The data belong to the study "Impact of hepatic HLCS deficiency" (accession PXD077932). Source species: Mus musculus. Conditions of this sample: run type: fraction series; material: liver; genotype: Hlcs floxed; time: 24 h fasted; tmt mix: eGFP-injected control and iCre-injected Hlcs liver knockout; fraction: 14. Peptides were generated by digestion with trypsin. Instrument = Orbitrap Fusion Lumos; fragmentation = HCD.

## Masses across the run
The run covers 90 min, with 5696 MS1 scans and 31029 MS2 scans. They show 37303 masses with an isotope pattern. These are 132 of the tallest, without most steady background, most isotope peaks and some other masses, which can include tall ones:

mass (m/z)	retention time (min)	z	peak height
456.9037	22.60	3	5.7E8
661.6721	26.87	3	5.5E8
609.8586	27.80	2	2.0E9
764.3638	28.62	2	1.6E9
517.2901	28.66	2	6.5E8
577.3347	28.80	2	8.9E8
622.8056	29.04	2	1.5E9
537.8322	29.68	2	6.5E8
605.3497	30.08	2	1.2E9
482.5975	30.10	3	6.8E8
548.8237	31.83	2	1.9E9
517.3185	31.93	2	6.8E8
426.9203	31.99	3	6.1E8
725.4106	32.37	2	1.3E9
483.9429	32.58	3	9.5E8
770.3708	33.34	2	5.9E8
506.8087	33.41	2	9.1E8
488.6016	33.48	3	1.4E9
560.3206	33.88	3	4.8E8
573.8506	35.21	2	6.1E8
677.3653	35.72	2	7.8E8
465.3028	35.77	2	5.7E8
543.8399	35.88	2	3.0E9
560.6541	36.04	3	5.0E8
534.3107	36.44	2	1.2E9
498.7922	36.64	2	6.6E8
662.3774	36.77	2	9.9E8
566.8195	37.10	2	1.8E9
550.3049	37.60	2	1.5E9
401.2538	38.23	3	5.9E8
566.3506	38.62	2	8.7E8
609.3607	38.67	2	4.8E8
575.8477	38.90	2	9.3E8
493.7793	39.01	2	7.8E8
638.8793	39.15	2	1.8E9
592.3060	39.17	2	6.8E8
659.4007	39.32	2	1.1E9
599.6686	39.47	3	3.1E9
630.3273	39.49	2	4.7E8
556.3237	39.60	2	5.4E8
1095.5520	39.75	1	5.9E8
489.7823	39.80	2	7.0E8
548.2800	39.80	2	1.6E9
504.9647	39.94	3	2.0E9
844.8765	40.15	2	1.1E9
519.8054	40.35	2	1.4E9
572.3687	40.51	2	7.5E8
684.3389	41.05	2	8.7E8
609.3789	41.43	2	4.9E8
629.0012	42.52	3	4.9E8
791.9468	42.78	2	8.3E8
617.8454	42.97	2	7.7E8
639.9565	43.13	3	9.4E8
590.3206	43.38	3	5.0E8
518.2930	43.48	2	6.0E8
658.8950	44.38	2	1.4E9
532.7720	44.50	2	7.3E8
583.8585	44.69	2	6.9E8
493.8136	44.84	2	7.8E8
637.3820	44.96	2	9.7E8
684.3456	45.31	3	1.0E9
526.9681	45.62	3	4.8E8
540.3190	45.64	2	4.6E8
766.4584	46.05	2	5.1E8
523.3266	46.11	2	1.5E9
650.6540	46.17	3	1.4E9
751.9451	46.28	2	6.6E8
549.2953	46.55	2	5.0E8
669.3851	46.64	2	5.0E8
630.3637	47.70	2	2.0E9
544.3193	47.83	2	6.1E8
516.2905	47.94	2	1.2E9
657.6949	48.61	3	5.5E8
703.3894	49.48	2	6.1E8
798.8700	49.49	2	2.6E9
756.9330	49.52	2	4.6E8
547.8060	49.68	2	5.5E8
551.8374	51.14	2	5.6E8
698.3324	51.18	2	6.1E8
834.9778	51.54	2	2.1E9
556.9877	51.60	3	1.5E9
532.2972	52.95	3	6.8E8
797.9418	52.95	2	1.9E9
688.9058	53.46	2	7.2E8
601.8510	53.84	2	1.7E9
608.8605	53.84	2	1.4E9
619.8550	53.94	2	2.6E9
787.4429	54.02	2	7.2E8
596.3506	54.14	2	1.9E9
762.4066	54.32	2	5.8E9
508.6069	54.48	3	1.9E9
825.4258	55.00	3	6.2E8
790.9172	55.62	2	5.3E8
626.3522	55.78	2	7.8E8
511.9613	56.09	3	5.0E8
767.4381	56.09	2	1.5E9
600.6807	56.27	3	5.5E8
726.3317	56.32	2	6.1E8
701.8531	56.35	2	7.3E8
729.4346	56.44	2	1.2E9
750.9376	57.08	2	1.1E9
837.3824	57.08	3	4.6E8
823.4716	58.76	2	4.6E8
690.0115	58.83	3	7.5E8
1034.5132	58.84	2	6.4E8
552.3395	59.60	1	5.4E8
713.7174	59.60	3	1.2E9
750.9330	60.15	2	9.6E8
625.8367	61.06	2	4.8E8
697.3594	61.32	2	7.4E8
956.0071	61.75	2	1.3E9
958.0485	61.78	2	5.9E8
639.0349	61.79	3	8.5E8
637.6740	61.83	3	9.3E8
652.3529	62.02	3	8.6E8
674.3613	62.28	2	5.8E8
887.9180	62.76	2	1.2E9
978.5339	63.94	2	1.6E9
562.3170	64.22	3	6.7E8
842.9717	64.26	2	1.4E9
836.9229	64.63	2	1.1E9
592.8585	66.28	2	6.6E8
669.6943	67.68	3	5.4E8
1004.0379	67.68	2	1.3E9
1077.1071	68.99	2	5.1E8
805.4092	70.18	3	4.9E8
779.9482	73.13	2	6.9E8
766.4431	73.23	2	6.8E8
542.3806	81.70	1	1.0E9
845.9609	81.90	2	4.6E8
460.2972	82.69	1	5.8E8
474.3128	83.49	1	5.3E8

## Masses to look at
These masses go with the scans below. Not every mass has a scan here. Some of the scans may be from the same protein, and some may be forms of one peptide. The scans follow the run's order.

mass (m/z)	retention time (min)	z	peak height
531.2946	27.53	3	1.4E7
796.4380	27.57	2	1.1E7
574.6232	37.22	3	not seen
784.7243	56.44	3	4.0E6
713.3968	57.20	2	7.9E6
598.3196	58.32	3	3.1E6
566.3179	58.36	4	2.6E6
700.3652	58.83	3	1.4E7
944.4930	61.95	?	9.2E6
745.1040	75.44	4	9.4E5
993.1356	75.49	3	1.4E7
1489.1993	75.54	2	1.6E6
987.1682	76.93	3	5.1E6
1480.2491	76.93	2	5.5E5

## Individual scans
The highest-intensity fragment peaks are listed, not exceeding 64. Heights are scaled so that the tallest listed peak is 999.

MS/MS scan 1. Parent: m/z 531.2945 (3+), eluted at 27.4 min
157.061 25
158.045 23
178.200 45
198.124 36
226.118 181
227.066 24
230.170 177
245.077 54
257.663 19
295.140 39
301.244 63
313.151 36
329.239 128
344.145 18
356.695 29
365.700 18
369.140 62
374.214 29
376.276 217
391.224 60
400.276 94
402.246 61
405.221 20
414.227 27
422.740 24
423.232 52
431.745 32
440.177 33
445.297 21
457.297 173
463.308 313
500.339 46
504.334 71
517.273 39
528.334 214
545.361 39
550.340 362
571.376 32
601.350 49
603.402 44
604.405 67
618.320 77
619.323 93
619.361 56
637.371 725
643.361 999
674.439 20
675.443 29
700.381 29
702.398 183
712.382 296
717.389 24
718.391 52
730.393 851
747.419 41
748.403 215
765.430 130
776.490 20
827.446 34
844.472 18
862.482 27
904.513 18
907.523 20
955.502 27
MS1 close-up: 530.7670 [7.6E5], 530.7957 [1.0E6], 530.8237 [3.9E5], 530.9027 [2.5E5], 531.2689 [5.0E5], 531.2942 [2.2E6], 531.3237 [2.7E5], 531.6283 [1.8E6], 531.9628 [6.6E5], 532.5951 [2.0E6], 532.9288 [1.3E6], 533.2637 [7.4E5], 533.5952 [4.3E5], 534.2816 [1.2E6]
Peak labels: internal PQ-CO at 198.124, internal PQ at 226.118, tag ion at 230.170, internal SPQ-H2O at 295.140, a_1 at 301.244, internal SPQ at 313.151, b_1 at 329.239, y_5-H2O²⁺ at 374.214, y_1 at 376.276, b_2 at 400.276, y_6-H2O²⁺ at 422.740, y_6-NH3²⁺ at 423.232, y_6²⁺ at 431.745, y_2-H2O at 445.297, b_3 at 457.297, y_2 at 463.308, a_4 at 500.339, b_4 at 528.334, y_3 at 550.340, y_4-H2O at 619.361, y_4 at 637.371, b_5 at 643.361, a_6 at 702.398, b_6-H2O at 712.382, b_6 at 730.393, y_5-H2O at 747.419, y_5-NH3 at 748.403, y_5 at 765.430, b_7 at 827.446, y_6-H2O at 844.472, y_6 at 862.482, b_8 at 955.502
Rank 1: [+229.1629]-VAGADSPQSSSK[+229.1629]
Confidence: 99%

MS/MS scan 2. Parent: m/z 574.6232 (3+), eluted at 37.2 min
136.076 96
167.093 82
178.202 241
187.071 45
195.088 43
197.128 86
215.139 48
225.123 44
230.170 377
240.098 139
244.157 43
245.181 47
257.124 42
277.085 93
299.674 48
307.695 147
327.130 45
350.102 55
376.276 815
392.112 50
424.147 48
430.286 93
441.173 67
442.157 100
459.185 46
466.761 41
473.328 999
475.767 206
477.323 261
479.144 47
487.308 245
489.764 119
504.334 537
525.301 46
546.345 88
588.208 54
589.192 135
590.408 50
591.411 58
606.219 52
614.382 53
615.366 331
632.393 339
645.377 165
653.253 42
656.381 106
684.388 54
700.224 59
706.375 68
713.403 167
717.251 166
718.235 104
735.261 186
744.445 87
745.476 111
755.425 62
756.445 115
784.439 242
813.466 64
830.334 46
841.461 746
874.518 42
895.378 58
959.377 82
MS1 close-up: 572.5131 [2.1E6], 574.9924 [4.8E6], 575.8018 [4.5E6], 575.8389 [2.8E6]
Peak labels: tag ion at 230.170, b_2-NH3 at 240.098, y_2-NH3²⁺ at 244.157, b_2 at 257.124, b_3-NH3 at 327.130, internal SDM[+15.9949] at 350.102, y_1 at 376.276, internal DM[+15.9949]E at 392.112, b_4-H2O at 441.173, b_4-NH3 at 442.157, b_4 at 459.185, internal SDM[+15.9949]E at 479.144, y_2-NH3 at 487.308, y_2 at 504.334, b_5-H2O at 588.208, b_5-NH3 at 589.192, b_5 at 606.219, y_3-H2O at 614.382, y_3-NH3 at 615.366, y_3 at 632.393, b_6-H2O at 717.251, b_6-NH3 at 718.235, b_6 at 735.261, y_4 at 745.476, b_7-H2O at 830.334, y_5 at 874.518, b_8-H2O at 959.377
Rank 1: QQSDM[+15.9949]ELEIQQK[+229.1629]
Confidence: 99%

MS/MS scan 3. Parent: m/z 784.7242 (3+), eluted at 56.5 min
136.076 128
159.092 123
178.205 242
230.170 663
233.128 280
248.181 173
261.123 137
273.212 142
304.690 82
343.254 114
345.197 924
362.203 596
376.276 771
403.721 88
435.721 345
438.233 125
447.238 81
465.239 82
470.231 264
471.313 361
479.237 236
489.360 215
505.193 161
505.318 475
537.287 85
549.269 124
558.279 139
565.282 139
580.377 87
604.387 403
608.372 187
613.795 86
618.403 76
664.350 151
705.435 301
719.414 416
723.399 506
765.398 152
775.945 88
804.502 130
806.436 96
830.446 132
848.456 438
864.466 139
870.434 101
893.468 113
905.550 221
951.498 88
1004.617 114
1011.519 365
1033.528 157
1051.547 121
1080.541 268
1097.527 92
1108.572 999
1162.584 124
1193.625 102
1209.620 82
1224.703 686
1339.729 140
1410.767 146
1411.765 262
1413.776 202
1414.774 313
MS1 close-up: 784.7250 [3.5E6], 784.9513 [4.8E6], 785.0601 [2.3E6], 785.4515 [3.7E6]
Peak labels: immonium Y at 136.076, immonium W at 159.092, tag ion at 230.170, internal PY-CO at 233.128, internal PY at 261.123, b_3²⁺ at 304.690, b_1 at 343.254, b_4²⁺ at 362.203, y_1 at 376.276, b_5²⁺ at 435.721, b_6-H2O²⁺ at 470.231, b_2 at 471.313, b_6²⁺ at 479.237, internal PYED at 505.193, y_2 at 505.318, a_3 at 580.377, y_3 at 604.387, b_3 at 608.372, b_8-H2O²⁺ at 613.795, y_4 at 719.414, b_4 at 723.399, b_5-CH4SO at 806.436, y_5-H2O at 830.446, y_5 at 848.456, b_5 at 870.434, b_6-CH4SO at 893.468, y_6 at 1011.519, y_7 at 1108.572, y_8 at 1209.620
Rank 1: [+229.1629]-LQHDM[+15.9949]SWTPYEDVEK[+229.1629]
Confidence: 99%

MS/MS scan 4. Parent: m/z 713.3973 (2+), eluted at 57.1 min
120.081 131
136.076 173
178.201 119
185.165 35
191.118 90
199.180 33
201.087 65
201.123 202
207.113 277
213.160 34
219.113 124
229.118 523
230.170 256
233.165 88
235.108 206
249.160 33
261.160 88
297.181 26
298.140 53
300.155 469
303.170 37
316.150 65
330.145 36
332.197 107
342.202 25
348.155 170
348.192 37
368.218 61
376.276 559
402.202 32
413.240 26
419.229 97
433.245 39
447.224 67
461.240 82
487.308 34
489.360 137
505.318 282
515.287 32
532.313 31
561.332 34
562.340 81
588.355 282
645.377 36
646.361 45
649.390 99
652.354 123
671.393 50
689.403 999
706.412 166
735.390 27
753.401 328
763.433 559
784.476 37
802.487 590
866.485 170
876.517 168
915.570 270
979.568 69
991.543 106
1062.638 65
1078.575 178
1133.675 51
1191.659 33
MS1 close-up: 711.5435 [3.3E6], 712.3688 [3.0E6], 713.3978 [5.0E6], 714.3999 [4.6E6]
Peak labels: immonium F at 120.081, a_2 at 201.123, b_2 at 229.118, tag ion at 230.170, b_3 at 300.155, internal EAF-H2O at 330.145, internal AFL at 332.197, internal EAF at 348.155, y_1 at 376.276, a_4 at 419.229, b_4 at 447.224, internal EAFL at 461.240, y_2-H2O at 487.308, y_2 at 505.318, y_3-CH4SO at 588.355, y_3 at 652.354, y_4-CH4SO at 689.403, y_4-H2O at 735.390, y_4 at 753.401, y_5-CH4SO at 802.487, y_5 at 866.485, y_6-CH4SO at 915.570, y_6 at 979.568, y_7-CH4SO at 1062.638, y_8-CH4SO at 1133.675
Rank 1: VEAFLITM[+15.9949]EK[+229.1629]
Confidence: 99%

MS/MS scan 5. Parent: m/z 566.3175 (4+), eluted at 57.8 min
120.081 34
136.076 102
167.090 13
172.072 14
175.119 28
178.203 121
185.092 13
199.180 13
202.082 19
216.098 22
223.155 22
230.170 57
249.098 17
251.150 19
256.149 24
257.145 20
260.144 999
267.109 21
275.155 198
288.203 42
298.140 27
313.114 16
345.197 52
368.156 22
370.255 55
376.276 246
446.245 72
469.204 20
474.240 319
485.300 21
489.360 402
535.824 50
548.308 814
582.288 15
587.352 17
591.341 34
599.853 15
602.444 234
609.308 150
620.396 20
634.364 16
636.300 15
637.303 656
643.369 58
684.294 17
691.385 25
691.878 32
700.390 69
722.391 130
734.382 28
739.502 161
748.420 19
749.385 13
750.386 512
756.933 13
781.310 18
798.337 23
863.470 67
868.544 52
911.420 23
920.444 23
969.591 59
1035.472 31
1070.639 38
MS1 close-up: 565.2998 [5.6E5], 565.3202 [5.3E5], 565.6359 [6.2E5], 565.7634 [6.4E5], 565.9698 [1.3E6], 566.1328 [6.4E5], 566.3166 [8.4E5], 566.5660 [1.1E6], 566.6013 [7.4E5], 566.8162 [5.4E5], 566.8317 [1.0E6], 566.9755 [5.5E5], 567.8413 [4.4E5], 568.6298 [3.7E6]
Peak labels: immonium Y at 136.076, internal NS at 202.082, internal SQ at 216.098, internal HI-CO at 223.155, tag ion at 230.170, internal EH-H2O at 249.098, internal HI at 251.150, internal EH at 267.109, b_1 at 345.197, internal TEH at 368.156, y_4²⁺ at 370.255, y_1 at 376.276, a_2 at 446.245, internal TTEH at 469.204, b_2 at 474.240, y_6²⁺ at 485.300, y_2 at 489.360, y_7²⁺ at 535.824, y_8-NH3²⁺ at 591.341, y_8²⁺ at 599.853, y_3 at 602.444, a_3 at 609.308, y_9-H2O²⁺ at 634.364, b_3 at 637.303, y_9²⁺ at 643.369, y_10-H2O²⁺ at 691.385, y_10-NH3²⁺ at 691.878, y_10²⁺ at 700.390, a_4 at 722.391, y_4 at 739.502, y_11-NH3²⁺ at 748.420, b_4 at 750.386, y_11²⁺ at 756.933, b_5 at 863.470, y_5 at 868.544, y_6 at 969.591, y_7 at 1070.639
Rank 1: [+229.1629]-DEYLINSQTTEHIIK[+229.1629]
Confidence: 99%

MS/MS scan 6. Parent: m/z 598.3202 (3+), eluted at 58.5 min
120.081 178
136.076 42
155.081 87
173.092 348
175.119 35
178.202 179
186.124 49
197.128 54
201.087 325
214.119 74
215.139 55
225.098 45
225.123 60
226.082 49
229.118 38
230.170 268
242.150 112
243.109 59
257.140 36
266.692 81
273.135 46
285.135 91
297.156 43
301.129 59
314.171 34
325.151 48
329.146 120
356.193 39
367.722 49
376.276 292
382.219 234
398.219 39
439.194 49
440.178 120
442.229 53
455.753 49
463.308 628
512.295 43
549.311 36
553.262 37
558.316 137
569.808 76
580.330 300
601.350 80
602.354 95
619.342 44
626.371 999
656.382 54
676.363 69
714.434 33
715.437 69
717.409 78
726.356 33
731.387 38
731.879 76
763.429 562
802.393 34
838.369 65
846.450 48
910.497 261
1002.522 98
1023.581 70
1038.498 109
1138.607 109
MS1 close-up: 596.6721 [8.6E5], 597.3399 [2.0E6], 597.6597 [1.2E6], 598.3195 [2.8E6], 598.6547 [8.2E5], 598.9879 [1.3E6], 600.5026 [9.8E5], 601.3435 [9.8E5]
Peak labels: immonium F at 120.081, immonium Y at 136.076, a_2 at 173.092, internal NV-CO at 186.124, b_2 at 201.087, internal NV at 214.119, internal DL at 229.118, tag ion at 230.170, internal LQ at 242.150, internal QN at 243.109, internal FH-CO at 257.140, internal HY-CO at 273.135, internal FH at 285.135, internal HY at 301.129, b_3 at 314.171, internal NVD at 329.146, internal LQN at 356.193, y_1 at 376.276, y_4²⁺ at 382.219, internal LFH at 398.219, b_4 at 442.229, y_5²⁺ at 455.753, y_2 at 463.308, y_6²⁺ at 512.295, y_7²⁺ at 569.808, y_8²⁺ at 619.342, y_3 at 626.371, y_9²⁺ at 676.363, y_10-H2O²⁺ at 731.387, y_10-NH3²⁺ at 731.879, y_4 at 763.429, y_5 at 910.497, y_6 at 1023.581, y_7 at 1138.607
Rank 1: AELQNVDLFHYSK[+229.1629]
Confidence: 99%

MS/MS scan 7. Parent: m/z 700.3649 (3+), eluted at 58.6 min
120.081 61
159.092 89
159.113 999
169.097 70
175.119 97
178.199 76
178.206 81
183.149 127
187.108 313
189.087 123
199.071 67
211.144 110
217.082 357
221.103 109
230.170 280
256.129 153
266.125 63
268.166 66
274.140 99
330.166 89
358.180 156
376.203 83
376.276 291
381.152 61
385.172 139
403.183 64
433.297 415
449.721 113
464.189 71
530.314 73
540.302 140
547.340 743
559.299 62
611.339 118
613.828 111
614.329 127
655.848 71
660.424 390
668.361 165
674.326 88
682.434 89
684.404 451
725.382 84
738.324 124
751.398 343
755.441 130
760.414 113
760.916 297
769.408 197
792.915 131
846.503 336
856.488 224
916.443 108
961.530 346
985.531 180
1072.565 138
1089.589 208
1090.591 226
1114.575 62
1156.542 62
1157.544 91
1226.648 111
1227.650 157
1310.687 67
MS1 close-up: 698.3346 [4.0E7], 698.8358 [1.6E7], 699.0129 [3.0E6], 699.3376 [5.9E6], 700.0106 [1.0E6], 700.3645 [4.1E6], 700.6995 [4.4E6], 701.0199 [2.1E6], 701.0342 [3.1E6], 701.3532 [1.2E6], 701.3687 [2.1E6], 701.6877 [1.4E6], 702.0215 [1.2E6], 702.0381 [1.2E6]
Peak labels: immonium W at 159.092, a_2 at 159.113, b_2-H2O at 169.097, internal LP-CO at 183.149, b_2 at 187.108, internal SE-CO at 189.087, internal SE-H2O at 199.071, internal LP at 211.144, internal SE at 217.082, tag ion at 230.170, b_3-H2O at 256.129, internal HQ at 266.125, b_3 at 274.140, internal SEL at 330.166, internal PIM[+15.9949] at 358.180, y_1 at 376.276, internal HQD at 381.152, b_4-H2O at 385.172, b_4 at 403.183, y_2 at 433.297, y_3-NH3 at 530.314, y_3 at 547.340, y_8²⁺ at 613.828, y_8²⁺+i at 614.329, y_4 at 660.424, internal PIM[+15.9949]HQD at 738.324, y_5 at 846.503, y_6 at 961.530, y_7-NH3 at 1072.565, y_7 at 1089.589, y_7+i at 1090.591, y_8 at 1226.648, y_8+i at 1227.650
Rank 1: SVSELPIM[+15.9949]HQDWLNGK[+229.1629]
Confidence: 95%
Other contenders: SVSELP[+15.9949]IMHQDWLNGK[+229.1629] (confidence 5%)
Same sequence; the site is what is uncertain.

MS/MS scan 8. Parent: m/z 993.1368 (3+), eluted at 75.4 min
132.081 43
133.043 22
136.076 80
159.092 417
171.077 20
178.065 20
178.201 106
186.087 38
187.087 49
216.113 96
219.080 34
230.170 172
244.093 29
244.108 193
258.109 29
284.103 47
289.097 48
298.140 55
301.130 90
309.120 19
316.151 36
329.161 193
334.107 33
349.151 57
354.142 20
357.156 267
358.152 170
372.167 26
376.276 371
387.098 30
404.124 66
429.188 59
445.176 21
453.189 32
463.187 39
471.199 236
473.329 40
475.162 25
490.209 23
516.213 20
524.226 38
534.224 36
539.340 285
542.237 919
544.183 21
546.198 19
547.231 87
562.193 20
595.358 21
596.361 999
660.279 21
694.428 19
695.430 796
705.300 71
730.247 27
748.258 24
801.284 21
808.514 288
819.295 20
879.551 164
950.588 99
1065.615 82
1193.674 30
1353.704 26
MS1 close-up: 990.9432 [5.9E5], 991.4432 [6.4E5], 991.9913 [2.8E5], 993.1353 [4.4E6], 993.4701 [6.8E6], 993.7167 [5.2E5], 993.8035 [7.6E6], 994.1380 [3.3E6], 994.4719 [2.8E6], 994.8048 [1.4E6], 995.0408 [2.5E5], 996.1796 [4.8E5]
Peak labels: immonium C(cam) at 133.043, immonium Y at 136.076, immonium W at 159.092, b_2 at 171.077, internal NA at 186.087, internal GW-CO at 216.113, internal M[+15.9949]A at 219.080, tag ion at 230.170, internal QD at 244.093, internal GW at 244.108, internal DAA at 258.109, internal C[+57.0215]Q at 289.097, internal IDS-H2O at 298.140, internal WN at 301.130, internal IDS at 316.151, a_3 at 329.161, internal M[+15.9949]AD at 334.107, internal NAY at 349.151, b_3 at 357.156, internal GWN at 358.152, internal WNA at 372.167, y_1 at 376.276, internal C[+57.0215]QD at 404.124, internal GWNA at 429.188, b_4-H2O at 453.189, internal DSLM[+15.9949] at 463.187, b_4 at 471.199, internal C[+57.0215]QDA at 475.162, b_5-H2O at 524.226, y_2 at 539.340, b_5 at 542.237, y_3 at 596.361, y_4 at 695.430, b_6 at 705.300, y_5 at 808.514, y_6 at 879.551, y_7 at 950.588, y_8 at 1065.615, y_9 at 1193.674, y_10 at 1353.704
Rank 1: [+42.0106]-AGWNAYIDSLM[+15.9949]ADGTC[+57.0215]QDAAIVGYK[+229.1629]
Confidence: 99%

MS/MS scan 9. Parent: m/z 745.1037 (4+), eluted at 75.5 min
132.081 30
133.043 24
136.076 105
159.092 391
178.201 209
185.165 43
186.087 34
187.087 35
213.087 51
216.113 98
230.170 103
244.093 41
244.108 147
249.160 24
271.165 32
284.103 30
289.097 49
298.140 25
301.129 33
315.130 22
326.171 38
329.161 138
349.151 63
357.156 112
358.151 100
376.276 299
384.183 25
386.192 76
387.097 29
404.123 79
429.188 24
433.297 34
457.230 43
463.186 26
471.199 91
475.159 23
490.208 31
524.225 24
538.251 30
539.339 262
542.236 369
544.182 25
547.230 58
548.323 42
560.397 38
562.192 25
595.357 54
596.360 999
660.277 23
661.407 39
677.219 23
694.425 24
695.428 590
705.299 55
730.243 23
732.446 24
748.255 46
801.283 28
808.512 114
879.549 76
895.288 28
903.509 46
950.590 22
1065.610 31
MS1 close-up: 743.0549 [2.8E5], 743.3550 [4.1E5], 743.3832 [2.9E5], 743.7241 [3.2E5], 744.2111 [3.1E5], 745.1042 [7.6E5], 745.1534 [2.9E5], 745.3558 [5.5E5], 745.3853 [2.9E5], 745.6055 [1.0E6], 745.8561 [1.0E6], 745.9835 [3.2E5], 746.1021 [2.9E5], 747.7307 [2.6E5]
The same neutral mass as scan 8, in a different charge state and at about the same time. Shared peaks include scan 8's y_1, y_2, y_3, y_4, y_5, y_6, y_7 and y_8.
Peak labels: immonium C(cam) at 133.043, immonium Y at 136.076, immonium W at 159.092, internal NA at 186.087, internal GW-CO at 216.113, tag ion at 230.170, internal QD at 244.093, internal GW at 244.108, internal C[+57.0215]Q at 289.097, internal WN at 301.129, internal QDA at 315.130, a_3 at 329.161, internal NAY at 349.151, b_3 at 357.156, internal GWN at 358.151, y_1 at 376.276, internal C[+57.0215]QD at 404.123, internal GWNA at 429.188, internal DSLM[+15.9949] at 463.186, b_4 at 471.199, internal C[+57.0215]QDA at 475.159, b_5-H2O at 524.225, y_2 at 539.339, b_5 at 542.236, y_3 at 596.360, y_4 at 695.428, b_6 at 705.299, y_5 at 808.512, y_6 at 879.549, y_7 at 950.590, y_8 at 1065.610
Rank 1: [+42.0106]-AGWNAYIDSLM[+15.9949]ADGTC[+57.0215]QDAAIVGYK[+229.1629]
Confidence: 99%

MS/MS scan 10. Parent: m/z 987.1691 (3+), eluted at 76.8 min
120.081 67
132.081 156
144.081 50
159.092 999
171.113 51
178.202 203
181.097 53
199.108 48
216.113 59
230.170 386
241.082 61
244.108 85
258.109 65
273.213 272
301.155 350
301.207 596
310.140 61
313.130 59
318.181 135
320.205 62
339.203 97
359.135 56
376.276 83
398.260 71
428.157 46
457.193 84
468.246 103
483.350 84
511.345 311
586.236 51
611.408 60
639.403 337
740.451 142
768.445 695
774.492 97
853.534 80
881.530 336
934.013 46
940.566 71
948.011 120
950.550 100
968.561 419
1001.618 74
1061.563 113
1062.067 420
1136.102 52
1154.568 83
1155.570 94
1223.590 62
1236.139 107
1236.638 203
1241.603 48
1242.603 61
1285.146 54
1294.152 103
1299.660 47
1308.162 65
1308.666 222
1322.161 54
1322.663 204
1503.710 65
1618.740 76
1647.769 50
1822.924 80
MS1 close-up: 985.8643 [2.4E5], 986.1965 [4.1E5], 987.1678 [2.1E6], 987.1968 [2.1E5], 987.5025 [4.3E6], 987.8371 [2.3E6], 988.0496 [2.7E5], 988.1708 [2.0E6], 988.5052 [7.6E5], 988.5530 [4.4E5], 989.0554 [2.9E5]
Peak labels: immonium F at 120.081, immonium W at 159.092, internal PT-CO at 171.113, internal PT-H2O at 181.097, internal PT at 199.108, internal GW-CO at 216.113, tag ion at 230.170, internal GW at 244.108, internal QE at 258.109, a_1 at 273.213, b_1 at 301.207, y_2 at 318.181, internal PLQ at 339.203, internal N[+0.9840]GW at 359.135, b_2 at 398.260, internal PTEE at 457.193, internal PLQE at 468.246, a_3 at 483.350, b_3 at 511.345, internal PTEEE at 586.236, a_4 at 611.408, b_4 at 639.403, a_5 at 740.451, b_5 at 768.445, a_6 at 853.534, b_6 at 881.530, a_7 at 940.566, b_7-H2O at 950.550, b_7 at 968.561, b_17²⁺ at 1061.563, y_14-NH3 at 1647.769
Rank 1: [+229.1629]-APLQELSPTEEEALRLDFSNN[+0.9840]GWL
Confidence: 25%
Other contenders: [+229.1629]-APLQELSPTEEEALRLDFSN[+0.9840]NGWL (confidence 15%)
Same sequence; the site is what is uncertain.

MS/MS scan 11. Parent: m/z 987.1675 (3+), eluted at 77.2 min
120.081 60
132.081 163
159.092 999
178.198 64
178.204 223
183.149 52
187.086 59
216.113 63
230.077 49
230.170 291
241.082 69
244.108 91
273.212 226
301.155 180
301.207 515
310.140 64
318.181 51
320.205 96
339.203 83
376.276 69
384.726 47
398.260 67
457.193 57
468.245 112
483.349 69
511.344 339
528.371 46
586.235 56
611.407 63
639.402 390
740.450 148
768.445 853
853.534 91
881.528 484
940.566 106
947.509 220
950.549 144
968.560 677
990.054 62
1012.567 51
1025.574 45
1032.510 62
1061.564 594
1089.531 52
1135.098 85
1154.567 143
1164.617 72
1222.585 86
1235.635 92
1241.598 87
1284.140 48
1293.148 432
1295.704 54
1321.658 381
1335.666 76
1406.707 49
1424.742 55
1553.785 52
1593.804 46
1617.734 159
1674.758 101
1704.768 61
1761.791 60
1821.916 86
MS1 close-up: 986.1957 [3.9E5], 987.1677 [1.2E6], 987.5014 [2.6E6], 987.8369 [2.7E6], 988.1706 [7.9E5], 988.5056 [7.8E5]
Peak labels: immonium F at 120.081, immonium W at 159.092, internal GW-CO at 216.113, internal NN[+0.9840] at 230.077, tag ion at 230.170, internal GW at 244.108, a_1 at 273.212, b_1 at 301.207, y_2 at 318.181, internal PLQ at 339.203, b_2 at 398.260, internal PTEE at 457.193, internal PLQE at 468.245, a_3 at 483.349, b_3 at 511.344, internal PTEEE at 586.235, a_4 at 611.407, b_4 at 639.402, a_5 at 740.450, b_5 at 768.445, a_6 at 853.534, b_6 at 881.528, a_7 at 940.566, b_15²⁺ at 947.509, b_7-H2O at 950.549, b_7 at 968.560, b_17²⁺ at 1061.564, b_18²⁺ at 1135.098, y_10 at 1222.585, b_20²⁺ at 1235.635, b_21-H2O²⁺ at 1284.140, b_21²⁺ at 1293.148, b_10 at 1295.704, b_22²⁺ at 1321.658, y_11 at 1335.666, y_12 at 1406.707, b_11 at 1424.742, b_12 at 1553.785
Rank 1: [+229.1629]-APLQELSPTEEEALRLDFSNN[+0.9840]GWL
Confidence: 95%

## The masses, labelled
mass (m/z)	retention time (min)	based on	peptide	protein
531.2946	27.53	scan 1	[+229.1629]-VAGADSPQSSSK[+229.1629]	Iars2
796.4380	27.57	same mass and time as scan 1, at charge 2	[+229.1629]-VAGADSPQSSSK[+229.1629]	Iars2
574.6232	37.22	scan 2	QQSDM[+15.9949]ELEIQQK[+229.1629]	Iars2
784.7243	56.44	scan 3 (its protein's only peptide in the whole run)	[+229.1629]-LQHDM[+15.9949]SWTPYEDVEK[+229.1629]	Uncharacterized protein C1orf50 homolog (Q5EBG8) (rests on one peptide)
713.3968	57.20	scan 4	VEAFLITM[+15.9949]EK[+229.1629]	Ide
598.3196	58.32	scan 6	AELQNVDLFHYSK[+229.1629]	Plod1
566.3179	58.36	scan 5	[+229.1629]-DEYLINSQTTEHIIK[+229.1629]	Iars2
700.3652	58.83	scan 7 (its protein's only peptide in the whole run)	SVSELPIM[+15.9949]HQDWLNGK[+229.1629] (site uncertain)	Ighg1 (rests on one peptide)
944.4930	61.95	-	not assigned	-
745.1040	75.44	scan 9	[+42.0106]-AGWNAYIDSLM[+15.9949]ADGTC[+57.0215]QDAAIVGYK[+229.1629]	Pfn1
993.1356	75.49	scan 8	[+42.0106]-AGWNAYIDSLM[+15.9949]ADGTC[+57.0215]QDAAIVGYK[+229.1629]	Pfn1
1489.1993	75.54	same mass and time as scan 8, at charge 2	[+42.0106]-AGWNAYIDSLM[+15.9949]ADGTC[+57.0215]QDAAIVGYK[+229.1629]	Pfn1
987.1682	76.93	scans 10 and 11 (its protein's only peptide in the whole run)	[+229.1629]-APLQELSPTEEEALRLDFSNN[+0.9840]GWL	Hoga1 (rests on one peptide)
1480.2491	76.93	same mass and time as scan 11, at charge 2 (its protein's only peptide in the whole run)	[+229.1629]-APLQELSPTEEEALRLDFSNN[+0.9840]GWL	Hoga1 (rests on one peptide)

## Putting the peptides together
- Scans 1, 2 and 5: 3 peptides of Isoleucine--tRNA ligase, mitochondrial (Iars2, Q8BIJ6). These scans cover residues 45-56, 79-90 and 541-555 of its 1012 residues.